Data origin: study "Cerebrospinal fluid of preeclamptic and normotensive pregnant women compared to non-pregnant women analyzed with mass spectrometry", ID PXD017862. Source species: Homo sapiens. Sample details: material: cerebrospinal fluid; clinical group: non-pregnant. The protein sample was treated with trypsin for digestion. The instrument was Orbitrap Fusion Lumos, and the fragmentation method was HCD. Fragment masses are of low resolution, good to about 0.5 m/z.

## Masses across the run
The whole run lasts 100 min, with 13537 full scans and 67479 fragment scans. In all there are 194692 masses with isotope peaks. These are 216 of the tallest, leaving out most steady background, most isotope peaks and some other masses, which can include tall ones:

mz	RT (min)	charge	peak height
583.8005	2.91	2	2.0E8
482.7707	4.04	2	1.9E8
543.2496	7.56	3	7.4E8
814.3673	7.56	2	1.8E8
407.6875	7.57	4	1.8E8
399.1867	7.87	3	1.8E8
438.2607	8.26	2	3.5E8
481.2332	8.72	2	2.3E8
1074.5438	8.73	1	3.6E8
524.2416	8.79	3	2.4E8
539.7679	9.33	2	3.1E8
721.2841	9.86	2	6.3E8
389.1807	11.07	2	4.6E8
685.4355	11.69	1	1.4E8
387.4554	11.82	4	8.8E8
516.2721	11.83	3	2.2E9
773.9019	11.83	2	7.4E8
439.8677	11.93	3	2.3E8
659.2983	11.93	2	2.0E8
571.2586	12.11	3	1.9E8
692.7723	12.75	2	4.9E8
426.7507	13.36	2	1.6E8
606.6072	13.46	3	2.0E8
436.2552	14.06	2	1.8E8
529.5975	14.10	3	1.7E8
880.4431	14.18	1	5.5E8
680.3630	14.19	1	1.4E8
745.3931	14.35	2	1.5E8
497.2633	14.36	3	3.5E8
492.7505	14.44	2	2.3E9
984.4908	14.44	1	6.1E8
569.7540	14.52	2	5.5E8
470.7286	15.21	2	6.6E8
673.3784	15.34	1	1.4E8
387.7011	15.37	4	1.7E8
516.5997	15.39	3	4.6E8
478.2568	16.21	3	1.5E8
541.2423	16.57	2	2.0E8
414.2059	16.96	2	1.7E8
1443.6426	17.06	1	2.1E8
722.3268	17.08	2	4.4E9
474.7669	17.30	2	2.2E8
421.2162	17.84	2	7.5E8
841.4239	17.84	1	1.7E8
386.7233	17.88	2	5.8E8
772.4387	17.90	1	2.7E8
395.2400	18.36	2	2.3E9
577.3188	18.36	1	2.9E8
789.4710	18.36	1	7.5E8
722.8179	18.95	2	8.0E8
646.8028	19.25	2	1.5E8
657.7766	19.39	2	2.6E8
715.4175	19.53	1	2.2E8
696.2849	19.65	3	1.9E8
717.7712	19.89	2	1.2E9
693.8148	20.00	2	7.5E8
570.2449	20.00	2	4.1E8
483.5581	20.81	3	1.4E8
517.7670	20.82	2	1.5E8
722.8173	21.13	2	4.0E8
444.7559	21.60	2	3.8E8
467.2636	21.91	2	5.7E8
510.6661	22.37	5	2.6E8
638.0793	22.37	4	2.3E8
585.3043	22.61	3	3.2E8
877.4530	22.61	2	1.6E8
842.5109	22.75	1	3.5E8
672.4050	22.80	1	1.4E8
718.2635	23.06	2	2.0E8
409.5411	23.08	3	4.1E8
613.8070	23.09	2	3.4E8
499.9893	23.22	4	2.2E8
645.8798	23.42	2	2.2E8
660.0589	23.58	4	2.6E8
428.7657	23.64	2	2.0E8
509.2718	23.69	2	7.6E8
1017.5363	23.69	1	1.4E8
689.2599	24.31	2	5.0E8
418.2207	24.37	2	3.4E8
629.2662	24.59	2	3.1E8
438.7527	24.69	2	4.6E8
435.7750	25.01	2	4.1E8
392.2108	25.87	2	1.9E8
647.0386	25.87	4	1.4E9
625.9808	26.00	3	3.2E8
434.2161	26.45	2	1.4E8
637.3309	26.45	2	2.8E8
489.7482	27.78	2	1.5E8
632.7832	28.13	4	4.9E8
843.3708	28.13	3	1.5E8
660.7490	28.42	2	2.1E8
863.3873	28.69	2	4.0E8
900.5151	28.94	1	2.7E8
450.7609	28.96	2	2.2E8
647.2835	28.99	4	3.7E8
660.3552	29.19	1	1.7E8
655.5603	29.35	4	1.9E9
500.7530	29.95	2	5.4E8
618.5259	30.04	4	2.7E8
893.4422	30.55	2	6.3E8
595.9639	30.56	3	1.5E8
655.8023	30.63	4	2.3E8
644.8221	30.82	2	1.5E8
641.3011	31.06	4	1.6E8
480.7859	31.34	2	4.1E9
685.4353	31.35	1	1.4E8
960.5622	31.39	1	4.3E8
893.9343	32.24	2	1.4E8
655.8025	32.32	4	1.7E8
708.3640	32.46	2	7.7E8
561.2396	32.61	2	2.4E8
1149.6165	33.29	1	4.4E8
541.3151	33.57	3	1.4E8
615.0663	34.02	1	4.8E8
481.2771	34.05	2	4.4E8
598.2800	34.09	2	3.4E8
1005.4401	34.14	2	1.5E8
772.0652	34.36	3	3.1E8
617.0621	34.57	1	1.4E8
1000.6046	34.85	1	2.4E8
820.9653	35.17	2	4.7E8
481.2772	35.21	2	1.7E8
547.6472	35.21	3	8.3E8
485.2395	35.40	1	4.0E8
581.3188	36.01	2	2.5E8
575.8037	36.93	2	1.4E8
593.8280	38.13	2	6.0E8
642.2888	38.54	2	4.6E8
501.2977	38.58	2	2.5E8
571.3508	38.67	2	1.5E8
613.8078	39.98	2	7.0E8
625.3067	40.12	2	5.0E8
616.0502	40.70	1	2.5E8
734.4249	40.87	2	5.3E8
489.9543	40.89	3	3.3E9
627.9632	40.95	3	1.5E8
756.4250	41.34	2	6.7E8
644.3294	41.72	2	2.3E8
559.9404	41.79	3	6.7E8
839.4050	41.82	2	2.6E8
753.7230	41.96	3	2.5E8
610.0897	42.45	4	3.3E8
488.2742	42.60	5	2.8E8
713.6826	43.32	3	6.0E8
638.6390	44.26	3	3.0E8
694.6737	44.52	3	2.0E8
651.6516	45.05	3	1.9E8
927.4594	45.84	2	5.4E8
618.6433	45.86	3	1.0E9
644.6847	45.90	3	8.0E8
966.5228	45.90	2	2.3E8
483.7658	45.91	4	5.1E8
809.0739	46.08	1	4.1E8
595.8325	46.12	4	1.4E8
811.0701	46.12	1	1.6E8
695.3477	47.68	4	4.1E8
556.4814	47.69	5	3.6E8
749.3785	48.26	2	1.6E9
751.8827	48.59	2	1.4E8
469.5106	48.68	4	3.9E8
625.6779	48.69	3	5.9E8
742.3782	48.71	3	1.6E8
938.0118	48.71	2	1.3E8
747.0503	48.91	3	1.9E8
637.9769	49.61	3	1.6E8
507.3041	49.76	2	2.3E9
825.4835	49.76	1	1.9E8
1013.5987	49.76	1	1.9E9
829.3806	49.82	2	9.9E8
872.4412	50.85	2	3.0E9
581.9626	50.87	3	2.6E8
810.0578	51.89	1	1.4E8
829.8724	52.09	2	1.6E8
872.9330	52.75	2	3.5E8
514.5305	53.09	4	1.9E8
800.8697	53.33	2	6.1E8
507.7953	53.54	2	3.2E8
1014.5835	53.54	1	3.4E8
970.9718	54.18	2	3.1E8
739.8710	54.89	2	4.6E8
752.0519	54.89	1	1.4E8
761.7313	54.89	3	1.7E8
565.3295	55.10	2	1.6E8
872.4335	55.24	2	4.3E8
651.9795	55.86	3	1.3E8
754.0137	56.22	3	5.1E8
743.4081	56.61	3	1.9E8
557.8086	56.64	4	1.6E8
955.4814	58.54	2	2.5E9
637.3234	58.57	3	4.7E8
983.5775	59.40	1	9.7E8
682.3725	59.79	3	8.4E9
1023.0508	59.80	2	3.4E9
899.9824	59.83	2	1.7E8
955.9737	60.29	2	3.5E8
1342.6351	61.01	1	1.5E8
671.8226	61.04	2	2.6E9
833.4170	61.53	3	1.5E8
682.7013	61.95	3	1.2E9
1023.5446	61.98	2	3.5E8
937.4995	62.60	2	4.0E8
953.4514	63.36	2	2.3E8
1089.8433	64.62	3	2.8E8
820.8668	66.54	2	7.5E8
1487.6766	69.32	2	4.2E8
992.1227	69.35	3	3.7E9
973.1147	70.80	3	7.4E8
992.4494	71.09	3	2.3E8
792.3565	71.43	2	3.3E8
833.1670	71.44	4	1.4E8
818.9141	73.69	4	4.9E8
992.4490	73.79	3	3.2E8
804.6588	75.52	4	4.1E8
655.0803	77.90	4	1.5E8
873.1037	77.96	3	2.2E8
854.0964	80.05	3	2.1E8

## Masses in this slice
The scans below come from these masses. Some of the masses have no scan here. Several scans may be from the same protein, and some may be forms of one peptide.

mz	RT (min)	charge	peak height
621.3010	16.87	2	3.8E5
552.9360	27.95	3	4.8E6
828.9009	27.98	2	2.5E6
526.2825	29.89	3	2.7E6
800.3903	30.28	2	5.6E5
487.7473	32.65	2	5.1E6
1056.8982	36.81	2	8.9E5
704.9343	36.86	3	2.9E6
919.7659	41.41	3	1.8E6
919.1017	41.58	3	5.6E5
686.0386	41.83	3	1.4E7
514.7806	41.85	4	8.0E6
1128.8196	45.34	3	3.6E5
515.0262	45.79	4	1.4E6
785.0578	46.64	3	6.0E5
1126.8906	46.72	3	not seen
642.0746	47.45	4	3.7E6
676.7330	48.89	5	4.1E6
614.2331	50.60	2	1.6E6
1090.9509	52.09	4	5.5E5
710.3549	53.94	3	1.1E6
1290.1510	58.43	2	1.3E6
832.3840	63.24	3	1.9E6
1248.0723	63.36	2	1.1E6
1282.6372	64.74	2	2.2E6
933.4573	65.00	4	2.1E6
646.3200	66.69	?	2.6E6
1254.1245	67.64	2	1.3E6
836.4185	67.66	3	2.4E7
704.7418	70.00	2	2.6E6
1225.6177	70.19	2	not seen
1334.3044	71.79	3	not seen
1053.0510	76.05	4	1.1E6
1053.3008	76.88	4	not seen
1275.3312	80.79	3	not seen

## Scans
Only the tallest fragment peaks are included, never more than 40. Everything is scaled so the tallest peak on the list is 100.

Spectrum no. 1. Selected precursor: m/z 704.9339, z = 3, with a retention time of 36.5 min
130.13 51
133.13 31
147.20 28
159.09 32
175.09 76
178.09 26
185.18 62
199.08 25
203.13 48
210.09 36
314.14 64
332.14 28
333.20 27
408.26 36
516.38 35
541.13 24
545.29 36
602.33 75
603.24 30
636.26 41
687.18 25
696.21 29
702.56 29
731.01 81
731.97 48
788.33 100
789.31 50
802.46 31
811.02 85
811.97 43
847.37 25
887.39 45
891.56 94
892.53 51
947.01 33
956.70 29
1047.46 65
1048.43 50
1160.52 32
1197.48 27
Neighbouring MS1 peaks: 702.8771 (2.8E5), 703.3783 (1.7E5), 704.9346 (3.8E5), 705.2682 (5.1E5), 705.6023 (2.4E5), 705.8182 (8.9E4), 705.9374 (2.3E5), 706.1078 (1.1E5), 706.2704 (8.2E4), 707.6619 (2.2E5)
Matched peaks: y1 147.20; y3 408.26; y4 545.29; y5 602.33; y6 788.33; y7 887.39; y8 1047.46; y9 1160.52; y11(2+) 702.56; y14(2+) 891.56; b2 203.13; b3 332.14; b3-H2O 314.14; a2 175.09; immonium W 159.09; y5+i 603.24; y6+i 789.31; y8+i 1048.43
Candidate: DSEC(cam)C(cam)GDQ(deam)LC(cam)VWGHC(cam)TK - 90%
From: Dickkopf-related protein 3 (DKK3, Q9UBP4)

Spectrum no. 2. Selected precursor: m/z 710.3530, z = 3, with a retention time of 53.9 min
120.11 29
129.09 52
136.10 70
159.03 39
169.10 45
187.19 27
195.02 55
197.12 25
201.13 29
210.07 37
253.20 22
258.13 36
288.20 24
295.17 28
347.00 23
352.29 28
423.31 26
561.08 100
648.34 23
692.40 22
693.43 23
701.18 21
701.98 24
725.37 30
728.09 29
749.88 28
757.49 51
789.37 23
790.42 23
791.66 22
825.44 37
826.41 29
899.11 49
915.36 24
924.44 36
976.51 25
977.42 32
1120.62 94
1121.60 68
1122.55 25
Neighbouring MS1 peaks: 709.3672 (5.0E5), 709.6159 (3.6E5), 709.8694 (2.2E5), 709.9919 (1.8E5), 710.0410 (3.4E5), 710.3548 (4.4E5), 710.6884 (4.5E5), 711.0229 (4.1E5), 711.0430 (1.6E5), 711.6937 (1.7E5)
Matched peaks: y7 825.44; y8 924.44; y10 1120.62; y10(2+) 561.08; b2 187.19; b3 258.13; b8 789.37; y1-H2O 129.09; b2-H2O 169.10; y18(3+) or a7 648.34; immonium Y 136.10; immonium W 159.03; y10+i 1121.60
Candidate: EGAMSAQ(deam)LGYPVVGWHIANK - 60% / EGAMSAQLGYPVVGWHIAN(deam)K - 5%
From: Dystroglycan 1 (DAG1, Q14118), if the peptide is right

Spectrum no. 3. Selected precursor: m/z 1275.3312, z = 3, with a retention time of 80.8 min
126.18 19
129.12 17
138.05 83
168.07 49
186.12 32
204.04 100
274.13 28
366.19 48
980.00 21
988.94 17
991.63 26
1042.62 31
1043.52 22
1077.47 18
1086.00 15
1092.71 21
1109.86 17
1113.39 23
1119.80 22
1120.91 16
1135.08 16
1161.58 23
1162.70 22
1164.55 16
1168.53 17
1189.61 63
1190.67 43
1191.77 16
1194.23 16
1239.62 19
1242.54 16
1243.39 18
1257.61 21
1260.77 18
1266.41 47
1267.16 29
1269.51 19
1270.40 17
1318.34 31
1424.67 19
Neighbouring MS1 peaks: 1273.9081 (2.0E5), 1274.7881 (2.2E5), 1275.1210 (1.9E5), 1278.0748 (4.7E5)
Matched peaks: y12 1424.67; y18(2+) 991.63; y20(2+) 1119.80; y24(2+) 1318.34; b11 1189.61; b20(2+) 1086.00; y21-H2O(2+) 1168.53; y23-H2O(2+) 1260.77; a1 129.12; a11 1161.58; b10 or b19(2+) 1042.62; b11+i 1190.67
Candidate: RTVAAPSVFIFPPSDEQLKSGTASVVCLLNNFYPR - 60%
From: Immunoglobulin kappa constant (IGKC, P01834), if the peptide is right

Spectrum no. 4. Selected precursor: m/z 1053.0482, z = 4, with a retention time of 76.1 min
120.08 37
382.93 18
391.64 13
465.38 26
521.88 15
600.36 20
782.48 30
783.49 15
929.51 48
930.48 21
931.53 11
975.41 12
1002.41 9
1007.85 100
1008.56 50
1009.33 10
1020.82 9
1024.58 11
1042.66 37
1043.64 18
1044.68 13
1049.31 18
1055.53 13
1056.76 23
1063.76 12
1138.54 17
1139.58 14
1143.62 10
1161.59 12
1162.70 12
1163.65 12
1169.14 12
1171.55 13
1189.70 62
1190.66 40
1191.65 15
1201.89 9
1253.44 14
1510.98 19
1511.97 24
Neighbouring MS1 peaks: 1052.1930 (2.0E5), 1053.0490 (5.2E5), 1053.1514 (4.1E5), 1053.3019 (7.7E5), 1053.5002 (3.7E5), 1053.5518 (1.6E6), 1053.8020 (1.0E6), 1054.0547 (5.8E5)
Matched peaks: y5 600.36; y8 1024.58; y9 1138.54; y19(2+) 1063.76; y26(3+) 975.41; y27(2+) 1510.98; y27(3+) 1007.85; b8 782.48; b8(2+) 391.64; b9 929.51; b9(2+) 465.38; b10(2+) 521.88; b11 1189.70; b10 or b19(2+) 1042.66; y28(3+) or b30-H2O(3+) 1056.76; y30(3+) or b32-H2O(3+) 1143.62; immonium F 120.08; b8+i 783.49; b9+i 930.48; y9+i 1139.58; b11+i 1190.66
Candidate: RTVAAPSVFIFPPSDEQLKSGTASVVC(cam)LLNNFYPREAK - 60%
From: Immunoglobulin kappa constant (IGKC, P01834), if the peptide is right

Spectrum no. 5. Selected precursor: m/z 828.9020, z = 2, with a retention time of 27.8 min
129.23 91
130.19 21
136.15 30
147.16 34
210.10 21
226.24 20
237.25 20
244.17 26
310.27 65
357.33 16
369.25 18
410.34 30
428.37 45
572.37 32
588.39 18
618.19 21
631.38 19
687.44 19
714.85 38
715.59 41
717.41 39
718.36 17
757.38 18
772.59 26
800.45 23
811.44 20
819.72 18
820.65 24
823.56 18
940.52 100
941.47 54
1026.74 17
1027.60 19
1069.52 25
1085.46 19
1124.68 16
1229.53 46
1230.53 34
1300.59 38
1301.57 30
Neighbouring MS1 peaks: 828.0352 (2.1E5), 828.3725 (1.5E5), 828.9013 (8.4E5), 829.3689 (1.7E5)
Matched peaks: y1 147.16; y2 310.27; y4 572.37; y5 687.44; y8 940.52; y9 1069.52; y10 1229.53; y11 1300.59; y12(2+) 714.85; y13(2+) 772.59; b3 357.33; b4 428.37; b5 588.39; b6 717.41; b10 1085.46; y1-H2O 129.23; b4-H2O 410.34; prec-H2O(2+) 819.72; immonium Y 136.15; b6+i 718.36; y8+i 941.47; y10+i 1230.53; y11+i 1301.57
Candidate: LDKAC(cam)EPGVDYVYK - 99%
From: Complement C3 (C3, P01024)

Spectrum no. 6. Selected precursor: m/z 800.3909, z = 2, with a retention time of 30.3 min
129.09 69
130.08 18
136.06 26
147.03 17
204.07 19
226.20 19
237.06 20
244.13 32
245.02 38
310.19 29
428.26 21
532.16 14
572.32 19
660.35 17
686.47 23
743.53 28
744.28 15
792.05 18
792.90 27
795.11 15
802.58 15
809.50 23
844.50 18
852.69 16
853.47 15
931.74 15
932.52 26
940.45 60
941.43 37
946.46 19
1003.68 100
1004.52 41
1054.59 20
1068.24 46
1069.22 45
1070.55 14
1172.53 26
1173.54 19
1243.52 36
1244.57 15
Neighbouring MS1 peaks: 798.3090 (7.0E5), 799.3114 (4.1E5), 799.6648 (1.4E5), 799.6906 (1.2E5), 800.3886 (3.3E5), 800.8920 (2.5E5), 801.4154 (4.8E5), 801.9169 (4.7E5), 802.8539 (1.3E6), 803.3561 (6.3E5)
Compared with scan 5, the neutral mass is about 57.02 Da lighter. Shared peaks include that scan's b4, y1, y2, y4 and y8. Shifted by that mass, divided by the ion's charge: that scan's b6 to 660.35, y10 to 1172.53, y11 to 1243.52, y12(2+) to 686.47.
Matched peaks: y1 147.03; y2 310.19; y4 572.32; y8 940.45; y10 1172.53; y11 1243.52; y12(2+) 686.47; b4 428.26; b6 660.35; y1-H2O 129.09; immonium Y 136.06; y8+i 941.43; y11+i 1244.57
Candidate: LDKACEPGVDYVYK - 99%
From: Complement C3 (C3, P01024)

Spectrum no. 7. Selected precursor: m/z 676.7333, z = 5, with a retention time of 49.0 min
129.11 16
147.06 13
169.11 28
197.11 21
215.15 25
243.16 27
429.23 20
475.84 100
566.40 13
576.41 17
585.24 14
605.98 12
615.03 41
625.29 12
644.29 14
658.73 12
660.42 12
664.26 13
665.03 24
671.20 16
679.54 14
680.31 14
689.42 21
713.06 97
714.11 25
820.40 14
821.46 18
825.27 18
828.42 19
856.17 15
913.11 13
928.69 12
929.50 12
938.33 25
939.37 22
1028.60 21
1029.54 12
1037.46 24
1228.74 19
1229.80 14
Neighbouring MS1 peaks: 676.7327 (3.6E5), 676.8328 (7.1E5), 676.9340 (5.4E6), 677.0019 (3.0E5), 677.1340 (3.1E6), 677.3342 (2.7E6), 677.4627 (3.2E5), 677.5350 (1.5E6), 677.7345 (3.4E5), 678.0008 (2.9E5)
Matched peaks: y1 147.06; y4 429.23; y5 576.41; y7 828.42; y9 1028.60; y11 1228.74; y11(2+) 615.03; y13(2+) 713.06; y16(3+) 566.40; y17(2+) 913.11; y23(3+) 821.46; b2 243.16; b6 689.42; b7 820.40; y1-H2O 129.11; a2 or y4(2+) 215.15; y19(3+) or b6-H2O 671.20; y9+i 1029.54; y11+i 1229.80
Candidate: LESEETMVLEAHDAQ(deam)GDVPVTVTVHDFPGKK - 75% / LESEETMVLEAHDAQGDVPVTVTVHDFPGKK isolated at M+1 - 10%
From: Complement C3 (C3, P01024)

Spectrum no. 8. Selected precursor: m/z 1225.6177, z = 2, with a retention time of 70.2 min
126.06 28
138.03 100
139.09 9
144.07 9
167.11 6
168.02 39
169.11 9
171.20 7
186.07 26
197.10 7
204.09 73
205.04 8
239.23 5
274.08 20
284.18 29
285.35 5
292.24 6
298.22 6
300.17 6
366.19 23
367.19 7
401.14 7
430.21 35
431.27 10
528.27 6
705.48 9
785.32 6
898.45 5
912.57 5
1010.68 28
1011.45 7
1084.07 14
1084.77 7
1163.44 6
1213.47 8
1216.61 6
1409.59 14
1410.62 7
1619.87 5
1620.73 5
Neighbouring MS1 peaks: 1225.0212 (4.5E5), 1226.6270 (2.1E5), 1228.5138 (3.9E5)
Matched peaks: y4 430.21; y7 785.32; y8 898.45; y11 1213.47; y13 1409.59; y13(2+) 705.48; y15 1619.87; y17(2+) 912.57; y19(2+) 1010.68; y20(2+) 1084.07; b2 171.20; b3 284.18; b4 431.27; b5 528.27; prec-H2O(2+) 1216.61; y13+i 1410.62; y15+i 1620.73
Candidate: GLLFPVCTPLPVEGELCHDPASR - 99%
From: Dickkopf-related protein 3 (DKK3, Q9UBP4)

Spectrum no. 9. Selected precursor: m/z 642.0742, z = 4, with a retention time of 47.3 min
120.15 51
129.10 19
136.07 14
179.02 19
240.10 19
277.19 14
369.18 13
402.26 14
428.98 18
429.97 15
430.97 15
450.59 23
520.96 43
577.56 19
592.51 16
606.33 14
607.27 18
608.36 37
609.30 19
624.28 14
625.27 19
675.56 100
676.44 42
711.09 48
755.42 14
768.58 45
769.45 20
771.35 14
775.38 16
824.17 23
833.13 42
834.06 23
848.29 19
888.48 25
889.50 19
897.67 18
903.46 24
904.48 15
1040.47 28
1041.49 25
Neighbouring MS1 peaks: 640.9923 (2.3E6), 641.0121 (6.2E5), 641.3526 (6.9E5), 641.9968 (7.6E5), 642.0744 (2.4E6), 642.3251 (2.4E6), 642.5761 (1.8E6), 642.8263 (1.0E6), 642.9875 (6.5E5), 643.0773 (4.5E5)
Matched peaks: y4 402.26; y7 775.38; y12(2+) 675.56; y13(2+) 711.09; y14(2+) 768.58; y15(2+) 833.13; y16(2+) 897.67; b2(2+) 129.10; b6 625.27; b11(2+) 608.36; y16-H2O(2+) 888.48; b2-NH3 240.10; b6-H2O 607.27; b7-NH3 755.42; immonium F 120.15
Candidate: QKPDGVFQEDAPVIHQ(deam)EMIGGLR - 45% / QKPDGVFQ(deam)EDAPVIHQEMIGGLR - 35% / QKPDGVFQEDAPVIHQEMIGGLR isolated at M+1 - 5%
From: Complement C3 (C3, P01024)

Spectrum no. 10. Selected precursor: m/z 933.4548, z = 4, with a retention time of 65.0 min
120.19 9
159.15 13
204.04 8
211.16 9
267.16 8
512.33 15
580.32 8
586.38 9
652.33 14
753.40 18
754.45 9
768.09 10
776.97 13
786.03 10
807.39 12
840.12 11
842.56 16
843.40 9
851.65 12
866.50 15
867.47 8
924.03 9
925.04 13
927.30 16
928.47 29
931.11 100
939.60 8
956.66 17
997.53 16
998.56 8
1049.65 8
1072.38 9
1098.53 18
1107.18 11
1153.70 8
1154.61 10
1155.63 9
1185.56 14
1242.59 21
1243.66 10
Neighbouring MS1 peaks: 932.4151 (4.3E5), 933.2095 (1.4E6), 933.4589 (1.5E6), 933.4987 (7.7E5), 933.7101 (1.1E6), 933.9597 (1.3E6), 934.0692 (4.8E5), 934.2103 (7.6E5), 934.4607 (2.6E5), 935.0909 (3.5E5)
Matched peaks: y5 652.33; y6 753.40; y7 866.50; y8 997.53; y9 1098.53; y10 1185.56; y11 1242.59; b2 267.16; b5 580.32; b10 1153.70; b15(2+) 786.03; b16(2+) 851.65; b18(2+) 956.66; b19(2+) 1049.65; b20(2+) 1107.18; b16-H2O(2+) 842.56; immonium F 120.19; immonium W 159.15; y6+i 754.45; y7+i 867.47; y8+i 998.56; y11+i 1243.66
Candidate: EHSLIKPYQGVGSSSMPLWDFQGSTMLTSQYVR isolated at M+1 - 75% / EHSLIKPYQGVGSSSMPLWDFQ(deam)GSTMLTSQYVR - 10%
From: Vesicular integral-membrane protein VIP36 (LMAN2, Q12907)

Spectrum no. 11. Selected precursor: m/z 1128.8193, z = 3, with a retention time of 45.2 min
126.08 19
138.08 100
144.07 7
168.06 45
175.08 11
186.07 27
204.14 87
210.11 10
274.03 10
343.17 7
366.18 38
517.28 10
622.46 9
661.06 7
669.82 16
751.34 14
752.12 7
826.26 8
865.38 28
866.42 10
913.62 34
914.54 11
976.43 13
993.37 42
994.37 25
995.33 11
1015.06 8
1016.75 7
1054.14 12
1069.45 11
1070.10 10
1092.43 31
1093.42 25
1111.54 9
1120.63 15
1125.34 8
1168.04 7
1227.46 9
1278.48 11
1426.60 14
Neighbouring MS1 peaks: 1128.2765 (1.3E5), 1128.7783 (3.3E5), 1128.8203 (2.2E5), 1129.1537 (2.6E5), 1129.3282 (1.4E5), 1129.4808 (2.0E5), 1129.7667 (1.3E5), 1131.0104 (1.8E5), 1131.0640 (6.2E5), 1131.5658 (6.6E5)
Matched peaks: y1 175.08; y2(2+) 168.06; y5 751.34; y6 865.38; y7 993.37; y8 1092.43; y9 1278.48; y16(2+) 1015.06; b7 826.26; b9 1069.45; b19(2+) 1054.14; y7-NH3 976.43; a11 1227.46; y6+i 866.42; y7+i 994.37; y8+i 1093.42
Candidate: LSSQC(cam)LHQN(deam)GETLYNSGDTWVQNC(cam)QQC(cam)R - 65% / LSSQC(cam)LHQ(deam)NGETLYNSGDTWVQNC(cam)QQC(cam)R - 10%
From: Protein kinase C-binding protein NELL2 (NELL2, Q99435), if the peptide is right

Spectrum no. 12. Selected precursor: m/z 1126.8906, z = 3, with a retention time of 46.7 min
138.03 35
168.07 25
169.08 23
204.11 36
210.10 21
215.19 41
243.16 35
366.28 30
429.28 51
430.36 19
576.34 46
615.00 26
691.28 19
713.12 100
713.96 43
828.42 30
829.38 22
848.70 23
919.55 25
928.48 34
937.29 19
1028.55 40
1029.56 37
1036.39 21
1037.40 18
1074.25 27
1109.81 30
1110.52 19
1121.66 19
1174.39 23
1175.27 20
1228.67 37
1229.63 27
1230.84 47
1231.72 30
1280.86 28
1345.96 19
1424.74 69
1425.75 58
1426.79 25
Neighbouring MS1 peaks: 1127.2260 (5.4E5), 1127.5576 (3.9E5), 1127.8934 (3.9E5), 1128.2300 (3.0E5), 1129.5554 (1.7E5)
Matched peaks: y2(2+) 138.03; y4 429.28; y5 576.34; y6 691.28; y7 828.42; y9 1028.55; y11 1228.67; y11(2+) 615.00; y13 1424.74; y13(2+) 713.12; y16(2+) 848.70; y20(2+) 1074.25; y21(2+) 1109.81; y22(2+) 1174.39; y23(2+) 1230.84; y25(2+) 1345.96; b2 243.16; b17(2+) 928.48; y10-NH3 1110.52; a2 or y4(2+) 215.19; b17-H2O(2+) or b8 919.55; y4+i 430.36; y11+i 1229.63; y13+i 1425.75
Candidate: LESEETMVLEAHDAQGDVPVTVTVHDFPGKK - 99%
From: Complement C3 (C3, P01024)

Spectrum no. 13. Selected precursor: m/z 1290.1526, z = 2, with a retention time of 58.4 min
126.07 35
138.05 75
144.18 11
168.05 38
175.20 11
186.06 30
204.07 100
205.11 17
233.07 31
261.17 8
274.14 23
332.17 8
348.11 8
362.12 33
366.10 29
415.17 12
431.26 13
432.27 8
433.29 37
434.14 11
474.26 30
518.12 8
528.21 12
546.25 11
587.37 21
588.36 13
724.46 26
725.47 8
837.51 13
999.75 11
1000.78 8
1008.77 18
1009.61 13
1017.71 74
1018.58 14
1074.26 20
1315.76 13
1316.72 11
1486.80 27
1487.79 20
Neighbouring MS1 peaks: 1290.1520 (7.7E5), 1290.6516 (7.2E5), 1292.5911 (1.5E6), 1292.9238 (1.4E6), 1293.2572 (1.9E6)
Matched peaks: y1 175.20; y4 474.26; y5 587.37; y6 724.46; y7 837.51; y11 1315.76; y13 1486.80; y18(2+) 1017.71; y19(2+) 1074.26; b2 233.07; b3 362.12; b4 433.29; b5 546.25; b4-H2O 415.17; b5-H2O 528.21; b4+i 434.14; y6+i 725.47; y11+i 1316.72; y13+i 1487.79
Candidate: TMQ(deam)ALPYSTVGNSNNYLHLSVLR - 98%
From: Complement C3 (C3, P01024)

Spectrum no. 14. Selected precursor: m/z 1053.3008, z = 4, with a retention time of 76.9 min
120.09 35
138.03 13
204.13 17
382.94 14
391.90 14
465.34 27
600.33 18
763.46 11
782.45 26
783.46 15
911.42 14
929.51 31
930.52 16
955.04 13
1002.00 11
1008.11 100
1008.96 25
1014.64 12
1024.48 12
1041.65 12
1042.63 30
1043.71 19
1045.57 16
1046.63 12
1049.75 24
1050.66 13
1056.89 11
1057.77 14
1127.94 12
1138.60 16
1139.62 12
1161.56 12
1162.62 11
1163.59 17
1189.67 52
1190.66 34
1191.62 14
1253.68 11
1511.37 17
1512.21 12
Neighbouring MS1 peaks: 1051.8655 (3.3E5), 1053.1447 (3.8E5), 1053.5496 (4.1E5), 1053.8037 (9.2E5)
Matched peaks: y5 600.33; y6 763.46; y8 1024.48; y9 1138.60; y20(2+) 1127.94; b8 782.45; b8(2+) 391.90; b9 929.51; b9(2+) 465.34; b11 1189.67; b9-H2O 911.42; a10 1014.64; b10 or b19(2+) 1042.63; immonium F 120.09; b8+i 783.46; b9+i 930.52; y9+i 1139.62; b11+i 1190.66
Candidate: RTVAAPSVFIFPPSDEQLKSGTASVVC(cam)LLNNFYPREAK isolated at M+1 - 30%
From: Immunoglobulin kappa constant (IGKC, P01834), if the peptide is right

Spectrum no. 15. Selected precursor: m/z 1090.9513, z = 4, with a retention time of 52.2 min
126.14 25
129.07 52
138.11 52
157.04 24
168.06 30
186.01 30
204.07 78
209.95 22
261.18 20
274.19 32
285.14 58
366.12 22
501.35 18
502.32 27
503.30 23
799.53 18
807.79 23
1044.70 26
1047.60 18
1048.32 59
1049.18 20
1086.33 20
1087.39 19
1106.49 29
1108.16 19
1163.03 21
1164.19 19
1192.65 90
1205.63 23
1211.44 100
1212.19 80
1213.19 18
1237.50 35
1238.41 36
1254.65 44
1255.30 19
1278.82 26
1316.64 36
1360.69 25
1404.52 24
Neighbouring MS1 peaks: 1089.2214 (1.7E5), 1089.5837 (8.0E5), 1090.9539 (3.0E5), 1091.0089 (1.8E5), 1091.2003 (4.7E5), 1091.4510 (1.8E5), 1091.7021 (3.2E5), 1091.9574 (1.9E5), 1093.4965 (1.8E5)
Matched peaks: nothing assigned
Candidate: unassigned

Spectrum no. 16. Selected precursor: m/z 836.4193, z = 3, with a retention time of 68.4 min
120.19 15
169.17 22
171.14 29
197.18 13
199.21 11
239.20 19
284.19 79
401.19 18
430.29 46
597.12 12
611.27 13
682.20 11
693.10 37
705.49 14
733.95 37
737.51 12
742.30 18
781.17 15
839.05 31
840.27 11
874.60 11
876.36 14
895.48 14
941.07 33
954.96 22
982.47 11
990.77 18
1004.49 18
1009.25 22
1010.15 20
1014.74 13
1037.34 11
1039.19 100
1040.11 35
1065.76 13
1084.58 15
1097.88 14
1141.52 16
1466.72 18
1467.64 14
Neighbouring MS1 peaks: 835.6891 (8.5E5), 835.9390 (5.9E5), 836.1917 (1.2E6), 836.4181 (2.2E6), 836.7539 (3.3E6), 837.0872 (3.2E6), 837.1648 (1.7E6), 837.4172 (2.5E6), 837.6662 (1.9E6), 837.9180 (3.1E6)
Compared with scan 8, this peptide measures about 57.02 Da heavier. The peaks in common include scan 8's y4. Moved by the same mass, divided by the ion's charge: that scan's y13 to 1466.72, y13(2+) to 733.95.
Matched peaks: y4 430.29; y9 1084.58; y10 1141.52; y13 1466.72; y13(2+) 733.95; y15(2+) 839.05; b17(2+) 982.47; a2 199.21; immonium F 120.19; y13+i 1467.64
Candidate: LLFPVC(cam)TPLPVEGELC(cam)HDPASR - 90%
From: Dickkopf-related protein 3 (DKK3, Q9UBP4)

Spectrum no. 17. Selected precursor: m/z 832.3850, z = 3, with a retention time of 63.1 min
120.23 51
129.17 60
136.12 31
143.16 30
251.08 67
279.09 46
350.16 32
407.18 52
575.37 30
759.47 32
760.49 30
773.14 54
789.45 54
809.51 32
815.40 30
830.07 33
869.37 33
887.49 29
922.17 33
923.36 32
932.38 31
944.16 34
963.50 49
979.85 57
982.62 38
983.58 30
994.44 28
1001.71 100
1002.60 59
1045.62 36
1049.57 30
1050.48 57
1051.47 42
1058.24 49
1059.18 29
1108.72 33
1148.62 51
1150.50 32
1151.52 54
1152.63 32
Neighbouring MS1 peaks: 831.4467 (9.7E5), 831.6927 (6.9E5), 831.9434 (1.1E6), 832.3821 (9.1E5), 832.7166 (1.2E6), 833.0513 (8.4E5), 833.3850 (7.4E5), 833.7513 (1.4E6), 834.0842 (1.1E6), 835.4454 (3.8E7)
Matched peaks: y7 789.45; y9 963.50; y10 1050.48; y11 1151.52; y18(2+) 922.17; b2 279.09; b3 350.16; b4 407.18; a2 251.08; immonium F 120.23; immonium Y 136.12; y10+i 1051.47; y11+i 1152.63
Candidate: DYAGVFSDAGLTFTSSSGQ(deam)QTAQR - 30% / DYAGVFSDAGLTFTSSSGQQTAQ(deam)R - 30% / DYAGVFSDAGLTFTSSSGQQ(deam)TAQR - 30%
From: Complement C3 (C3, P01024)

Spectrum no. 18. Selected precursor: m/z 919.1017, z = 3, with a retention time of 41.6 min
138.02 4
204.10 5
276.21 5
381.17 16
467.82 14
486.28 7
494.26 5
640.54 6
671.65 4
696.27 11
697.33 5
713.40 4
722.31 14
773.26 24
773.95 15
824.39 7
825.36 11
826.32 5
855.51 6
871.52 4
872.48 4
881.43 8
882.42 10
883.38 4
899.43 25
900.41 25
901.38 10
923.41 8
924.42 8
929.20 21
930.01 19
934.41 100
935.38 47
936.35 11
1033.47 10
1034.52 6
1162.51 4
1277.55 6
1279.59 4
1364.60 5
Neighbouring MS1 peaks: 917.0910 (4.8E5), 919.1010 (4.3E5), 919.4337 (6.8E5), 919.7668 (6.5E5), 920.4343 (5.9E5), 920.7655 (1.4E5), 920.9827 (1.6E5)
Matched peaks: y2 276.21; y6 722.31; y8 934.41; y8(2+) 467.82; y9 1033.47; y17(2+) 929.20; y22(3+) 824.39; b8 899.43; b12 1279.59; b12(2+) 640.54; y21-H2O(2+) 1162.51; b8-H2O 881.43; b8-NH3 882.42; b8-NH3+i 883.38; y8+i 935.38; y9+i 1034.52
Candidate: EGVQKEDIPPADLSDQVPDTESETR - 90%
From: Complement C3 (C3, P01024)

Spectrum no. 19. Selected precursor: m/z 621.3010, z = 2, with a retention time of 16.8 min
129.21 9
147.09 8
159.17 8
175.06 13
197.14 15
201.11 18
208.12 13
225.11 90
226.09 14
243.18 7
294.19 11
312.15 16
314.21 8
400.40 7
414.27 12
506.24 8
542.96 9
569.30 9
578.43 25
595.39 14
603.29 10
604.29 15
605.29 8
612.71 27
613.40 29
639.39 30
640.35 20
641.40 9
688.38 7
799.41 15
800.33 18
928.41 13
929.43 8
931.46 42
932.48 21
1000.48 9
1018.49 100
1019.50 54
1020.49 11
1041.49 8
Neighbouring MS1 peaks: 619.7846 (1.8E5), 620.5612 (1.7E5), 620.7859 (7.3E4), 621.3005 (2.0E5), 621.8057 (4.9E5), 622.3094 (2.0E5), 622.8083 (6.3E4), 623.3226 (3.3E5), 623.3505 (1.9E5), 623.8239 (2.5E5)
Matched peaks: y1 175.06; y4 414.27; y6 639.39; y7 799.41; y7(2+) 400.40; y8 928.41; y9 1041.49; b2 201.11; b3 314.21; b5 603.29; a7 800.33; y8+i 929.43
Candidate: AELQ(deam)C(cam)PQPAAR - 80% / AELQC(cam)PQ(deam)PAAR - 15%
From: Complement C3 (C3, P01024)

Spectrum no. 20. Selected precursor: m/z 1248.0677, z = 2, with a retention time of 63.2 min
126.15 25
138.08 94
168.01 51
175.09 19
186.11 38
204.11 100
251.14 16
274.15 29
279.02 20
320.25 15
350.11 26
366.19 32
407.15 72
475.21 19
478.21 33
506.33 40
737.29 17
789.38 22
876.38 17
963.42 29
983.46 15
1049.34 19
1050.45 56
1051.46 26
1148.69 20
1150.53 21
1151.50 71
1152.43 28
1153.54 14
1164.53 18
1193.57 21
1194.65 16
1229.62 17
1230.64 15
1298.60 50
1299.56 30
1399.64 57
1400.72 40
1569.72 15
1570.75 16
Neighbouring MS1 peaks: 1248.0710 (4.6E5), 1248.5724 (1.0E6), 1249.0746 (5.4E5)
Matched peaks: y1 175.09; y4 475.21; y7 789.38; y8 876.38; y9 963.42; y10 1050.45; y11 1151.50; y12 1298.60; y13 1399.64; y15 1569.72; b2 279.02; b3 350.11; b4 407.15; b5 506.33; b10 983.46; a2 251.14; a5 478.21; y10+i 1051.46; y11+i 1152.43; y12+i 1299.56; y13+i 1400.72; y15+i 1570.75
Candidate: DYAGVFSDAGLTFTSSSGQQ(deam)TAQR - 55% / DYAGVFSDAGLTFTSSSGQ(deam)QTAQR - 40% / DYAGVFSDAGLTFTSSSGQQTAQ(deam)R - 5%
From: Complement C3 (C3, P01024)

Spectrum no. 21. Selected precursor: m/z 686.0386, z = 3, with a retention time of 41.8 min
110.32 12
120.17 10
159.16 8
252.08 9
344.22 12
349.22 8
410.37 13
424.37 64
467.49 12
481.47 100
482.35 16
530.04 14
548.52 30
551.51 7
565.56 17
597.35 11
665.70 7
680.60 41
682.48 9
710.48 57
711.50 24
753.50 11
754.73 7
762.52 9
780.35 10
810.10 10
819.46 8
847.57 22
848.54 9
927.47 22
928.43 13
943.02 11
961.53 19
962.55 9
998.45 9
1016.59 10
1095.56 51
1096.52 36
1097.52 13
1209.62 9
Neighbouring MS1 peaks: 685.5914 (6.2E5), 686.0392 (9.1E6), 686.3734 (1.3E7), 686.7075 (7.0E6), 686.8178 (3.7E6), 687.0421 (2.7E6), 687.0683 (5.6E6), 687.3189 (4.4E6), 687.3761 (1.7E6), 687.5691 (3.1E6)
Matched peaks: y3 349.22; y7 780.35; y8 927.47; y9 998.45; y10 1095.56; y10(2+) 548.52; y11 1209.62; b5 597.35; b6 710.48; b7 847.57; b7(2+) 424.37; b8 961.53; b8(2+) 481.47; b9(2+) 530.04; b10(2+) 565.56; b13(2+) 762.52; y12-NH3(2+) 665.70; b13-H2O(2+) 753.50; b14-H2O(2+) 810.10; a6 682.48; immonium F 120.17; b6+i 711.50; b7+i 848.54; y8+i 928.43; b8+i 962.55; y10+i 1096.52
Candidate: VRVELLHNPAFC(cam)SLATTK - 99%
From: Complement C3 (C3, P01024)

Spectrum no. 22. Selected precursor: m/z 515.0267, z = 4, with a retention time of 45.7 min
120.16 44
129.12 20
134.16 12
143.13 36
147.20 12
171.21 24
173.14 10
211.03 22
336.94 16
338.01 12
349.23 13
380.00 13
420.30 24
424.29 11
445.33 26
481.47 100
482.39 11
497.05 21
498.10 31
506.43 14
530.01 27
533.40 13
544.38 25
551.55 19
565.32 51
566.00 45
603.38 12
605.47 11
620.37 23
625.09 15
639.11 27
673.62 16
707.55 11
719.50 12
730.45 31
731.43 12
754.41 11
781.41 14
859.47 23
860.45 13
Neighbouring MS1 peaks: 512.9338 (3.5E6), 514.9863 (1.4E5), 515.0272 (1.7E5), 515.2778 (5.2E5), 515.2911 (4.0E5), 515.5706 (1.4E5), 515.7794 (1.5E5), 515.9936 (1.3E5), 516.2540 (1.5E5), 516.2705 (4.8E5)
Relative to scan 21, this peptide measures about 0.98 Da heavier. Recurring here: scan 21's b7(2+), b10(2+) and y3.
Matched peaks: y1 147.20; y3 349.23; y4 420.30; y5 533.40; y6 620.37; b7(2+) 424.29; b10(2+) 566.00; b12(2+) 719.50; y6-NH3 603.38; immonium F 120.16
Candidate: VRVELLHN(deam)PAFC(cam)SLATTK - 80%
From: Complement C3 (C3, P01024), if the peptide is right

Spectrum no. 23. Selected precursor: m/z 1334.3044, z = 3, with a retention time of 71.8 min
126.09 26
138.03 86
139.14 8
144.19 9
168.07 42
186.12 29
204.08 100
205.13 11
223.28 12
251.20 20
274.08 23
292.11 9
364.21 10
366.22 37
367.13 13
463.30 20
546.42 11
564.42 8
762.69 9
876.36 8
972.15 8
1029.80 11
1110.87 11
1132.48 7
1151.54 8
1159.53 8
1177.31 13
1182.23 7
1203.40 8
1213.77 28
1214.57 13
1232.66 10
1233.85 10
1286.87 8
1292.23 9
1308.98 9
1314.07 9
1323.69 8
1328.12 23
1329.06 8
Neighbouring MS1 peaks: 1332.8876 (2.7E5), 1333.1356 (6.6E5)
Matched peaks: y17(2+) 1029.80; y20(2+) 1182.23; b2 251.20; b2(2+) 126.09; b3 364.21; b4 463.30; b5 564.42; b11 1151.54; b18(2+) 972.15; y9-H2O 1159.53; y10-NH3 1323.69; b5-H2O 546.42; a2 or b4-H2O(2+) 223.28; b22(2+) or y9 1177.31; prec-H2O(3+) 1328.12
Candidate: HLIVTPSGC(cam)GEQNMIGM(ox)TPTVIAVHYLDETEQWEK isolated at M+1 - 85%
From: Complement C3 (C3, P01024)

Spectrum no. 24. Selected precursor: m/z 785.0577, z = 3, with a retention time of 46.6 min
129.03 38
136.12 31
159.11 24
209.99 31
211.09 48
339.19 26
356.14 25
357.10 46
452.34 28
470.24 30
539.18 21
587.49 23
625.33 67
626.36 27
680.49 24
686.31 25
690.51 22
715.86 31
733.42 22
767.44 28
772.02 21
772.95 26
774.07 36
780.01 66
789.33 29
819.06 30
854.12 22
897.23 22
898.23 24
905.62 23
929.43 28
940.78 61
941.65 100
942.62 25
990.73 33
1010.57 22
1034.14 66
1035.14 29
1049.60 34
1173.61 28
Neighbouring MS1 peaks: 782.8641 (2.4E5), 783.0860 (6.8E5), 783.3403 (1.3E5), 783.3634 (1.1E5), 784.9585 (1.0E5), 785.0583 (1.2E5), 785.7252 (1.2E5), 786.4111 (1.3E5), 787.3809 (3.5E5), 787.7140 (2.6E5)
Matched peaks: y6 625.33; y9 1010.57; y10 1173.61; y10(2+) 587.49; y11(2+) 680.49; y12(2+) 715.86; y14(2+) 854.12; y15(2+) 897.23; y16(2+) 940.78; y17(2+) 990.73; y18(2+) 1034.14; b4-H2O 356.14; b4-NH3 357.10; immonium Y 136.12; y6+i 626.36
Candidate: ASQSVSSYLAWYQQ(deam)KPGQAPR - 45% / ASQSVSSYLAWYQ(deam)QKPGQAPR - 40% / ASQSVSSYLAWYQQKPGQ(deam)APR - 10%
From: Immunoglobulin kappa variable 3D-11 (IGKV3D-11, A0A0A0MRZ8) (or a close relative)

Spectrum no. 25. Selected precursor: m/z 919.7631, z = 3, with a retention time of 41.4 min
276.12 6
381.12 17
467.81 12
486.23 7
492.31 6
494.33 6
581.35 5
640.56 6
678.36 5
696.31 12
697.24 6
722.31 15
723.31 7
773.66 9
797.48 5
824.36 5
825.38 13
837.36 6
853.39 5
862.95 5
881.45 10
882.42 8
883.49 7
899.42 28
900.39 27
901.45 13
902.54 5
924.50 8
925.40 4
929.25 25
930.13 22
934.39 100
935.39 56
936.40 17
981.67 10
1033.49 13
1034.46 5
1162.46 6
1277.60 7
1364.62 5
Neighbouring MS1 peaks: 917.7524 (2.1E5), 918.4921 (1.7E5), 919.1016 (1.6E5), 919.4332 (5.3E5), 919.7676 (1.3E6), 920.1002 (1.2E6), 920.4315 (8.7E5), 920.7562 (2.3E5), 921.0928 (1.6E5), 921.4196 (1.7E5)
Matched peaks: y2 276.12; y4 492.31; y6 722.31; y7 837.36; y8 934.39; y8(2+) 467.81; y9 1033.49; y10 1162.46; y11 1277.60; y12 1364.62; y17(2+) 929.25; b8 899.42; b12(2+) 640.56; b16-H2O(2+) 853.39; y6+i 723.31; y8+i 935.39
Candidate: EGVQKEDIPPADLSDQ(deam)VPDTESETR isolated at M+1 - 85%
From: Complement C3 (C3, P01024)

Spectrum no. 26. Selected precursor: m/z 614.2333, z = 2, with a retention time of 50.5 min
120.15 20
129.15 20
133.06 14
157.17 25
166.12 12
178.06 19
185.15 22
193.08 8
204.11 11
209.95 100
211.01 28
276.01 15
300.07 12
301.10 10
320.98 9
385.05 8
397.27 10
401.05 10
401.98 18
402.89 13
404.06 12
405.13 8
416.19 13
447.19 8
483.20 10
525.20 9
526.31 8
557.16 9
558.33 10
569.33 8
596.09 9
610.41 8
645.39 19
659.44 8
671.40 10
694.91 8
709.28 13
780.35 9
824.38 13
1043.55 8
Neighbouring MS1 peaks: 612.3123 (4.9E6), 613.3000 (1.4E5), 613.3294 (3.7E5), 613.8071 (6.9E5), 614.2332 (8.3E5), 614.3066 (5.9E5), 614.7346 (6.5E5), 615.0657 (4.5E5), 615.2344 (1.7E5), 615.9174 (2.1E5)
Matched peaks: y1 166.12; y3 397.27; y4 557.16; y7 824.38; b2 276.01; b5 558.33; b6 671.40; b4-H2O 483.20; immonium F 120.15
Candidate: DC(cam)QPGLC(cam)C(cam)AF - 99%
From: Dickkopf-related protein 3 (DKK3, Q9UBP4)

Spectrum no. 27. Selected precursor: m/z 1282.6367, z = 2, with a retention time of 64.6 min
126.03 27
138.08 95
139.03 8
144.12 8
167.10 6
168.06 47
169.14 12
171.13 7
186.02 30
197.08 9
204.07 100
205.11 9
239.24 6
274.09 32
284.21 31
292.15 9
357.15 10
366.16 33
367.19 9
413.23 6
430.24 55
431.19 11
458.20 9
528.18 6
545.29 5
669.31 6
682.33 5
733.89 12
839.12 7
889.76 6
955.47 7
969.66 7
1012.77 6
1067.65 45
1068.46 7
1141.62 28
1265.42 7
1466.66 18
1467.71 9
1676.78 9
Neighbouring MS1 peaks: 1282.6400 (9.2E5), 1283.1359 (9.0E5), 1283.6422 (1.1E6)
Compared with scan 8, this peptide measures about 114.04 Da heavier. The peaks in common include that scan's b2, b3 and y4. Moved by the same mass, divided by the ion's charge: scan 8's y17(2+) to 969.66, y19(2+) to 1067.65.
Matched peaks: y4 430.24; y5 545.29; y6 682.33; y8 955.47; y10 1141.62; y13 1466.66; y13(2+) 733.89; y15 1676.78; y15(2+) 839.12; y16(2+) 889.76; y17(2+) 969.66; y19(2+) 1067.65; b2 171.13; b3 284.21; y13+i 1467.71
Candidate: GLLFPVC(cam)TPLPVEGELC(cam)HDPASR - 99%
From: Dickkopf-related protein 3 (DKK3, Q9UBP4)

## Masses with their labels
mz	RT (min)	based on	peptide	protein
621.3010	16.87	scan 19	AELQ(deam)C(cam)PQPAAR (site uncertain)	C3
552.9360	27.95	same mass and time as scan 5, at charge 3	LDKAC(cam)EPGVDYVYK	C3
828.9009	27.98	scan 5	LDKAC(cam)EPGVDYVYK	C3
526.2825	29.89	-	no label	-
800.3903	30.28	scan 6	LDKACEPGVDYVYK	C3
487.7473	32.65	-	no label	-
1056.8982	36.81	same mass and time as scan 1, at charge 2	DSEC(cam)C(cam)GDQ(deam)LC(cam)VWGHC(cam)TK	DKK3
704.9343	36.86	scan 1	DSEC(cam)C(cam)GDQ(deam)LC(cam)VWGHC(cam)TK	DKK3
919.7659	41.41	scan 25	EGVQKEDIPPADLSDQ(deam)VPDTESETR isolated at M+1	C3
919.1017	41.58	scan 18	EGVQKEDIPPADLSDQVPDTESETR	C3
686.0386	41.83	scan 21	VRVELLHNPAFC(cam)SLATTK	C3
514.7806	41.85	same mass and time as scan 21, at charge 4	VRVELLHNPAFC(cam)SLATTK	C3
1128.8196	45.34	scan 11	LSSQC(cam)LHQN(deam)GETLYNSGDTWVQNC(cam)QQC(cam)R (uncertain)	NELL2, if the peptide is right
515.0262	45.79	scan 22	VRVELLHN(deam)PAFC(cam)SLATTK (uncertain)	C3, if the peptide is right
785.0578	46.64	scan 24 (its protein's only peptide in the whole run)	ASQSVSSYLAWYQQ(deam)KPGQAPR (site uncertain)	IGKV3D-11 (or a close relative) (rests on one peptide)
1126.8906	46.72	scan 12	LESEETMVLEAHDAQGDVPVTVTVHDFPGKK	C3
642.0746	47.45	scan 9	QKPDGVFQEDAPVIHQ(deam)EMIGGLR (modification uncertain)	C3
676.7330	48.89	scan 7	LESEETMVLEAHDAQ(deam)GDVPVTVTVHDFPGKK (uncertain)	C3
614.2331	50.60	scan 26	DC(cam)QPGLC(cam)C(cam)AF	DKK3
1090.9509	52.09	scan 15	no label	-
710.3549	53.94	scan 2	EGAMSAQ(deam)LGYPVVGWHIANK (uncertain)	DAG1, if the peptide is right
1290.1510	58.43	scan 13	TMQ(deam)ALPYSTVGNSNNYLHLSVLR	C3
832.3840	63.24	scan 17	DYAGVFSDAGLTFTSSSGQ(deam)QTAQR (site uncertain)	C3
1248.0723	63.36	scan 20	DYAGVFSDAGLTFTSSSGQQ(deam)TAQR (site uncertain)	C3
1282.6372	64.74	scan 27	GLLFPVC(cam)TPLPVEGELC(cam)HDPASR	DKK3
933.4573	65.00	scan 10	EHSLIKPYQGVGSSSMPLWDFQGSTMLTSQYVR isolated at M+1 (modification uncertain)	LMAN2
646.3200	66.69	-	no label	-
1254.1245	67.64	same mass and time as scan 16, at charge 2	LLFPVC(cam)TPLPVEGELC(cam)HDPASR	DKK3
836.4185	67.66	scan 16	LLFPVC(cam)TPLPVEGELC(cam)HDPASR	DKK3
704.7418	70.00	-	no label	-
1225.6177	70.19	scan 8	GLLFPVCTPLPVEGELCHDPASR	DKK3
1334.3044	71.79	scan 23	HLIVTPSGC(cam)GEQNMIGM(ox)TPTVIAVHYLDETEQWEK isolated at M+1	C3
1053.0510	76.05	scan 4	RTVAAPSVFIFPPSDEQLKSGTASVVC(cam)LLNNFYPREAK (uncertain)	IGKC, if the peptide is right
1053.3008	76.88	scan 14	RTVAAPSVFIFPPSDEQLKSGTASVVC(cam)LLNNFYPREAK isolated at M+1 (only a guess)	IGKC, if the peptide is right
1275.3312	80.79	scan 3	RTVAAPSVFIFPPSDEQLKSGTASVVCLLNNFYPR (uncertain)	IGKC, if the peptide is right

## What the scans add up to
- Scans 1, 8, 16, 26 and 27: 4 peptides of Dickkopf-related protein 3 (DKK3, Q9UBP4). These scans cover residues 181-197, 213-222 and 225-247 of its 350 residues.
- Scans 5, 6, 7, 9, 12, 13, 17, 18, 19, 20, 21, 23 and 25: 9 peptides of Complement C3 (C3, P01024). These scans cover residues 36-66, 440-462, 634-668, 862-879, 955-979, 1002-1036, 1112-1134 and 1533-1546 of its 1663 residues. Scan 22 may belong here too.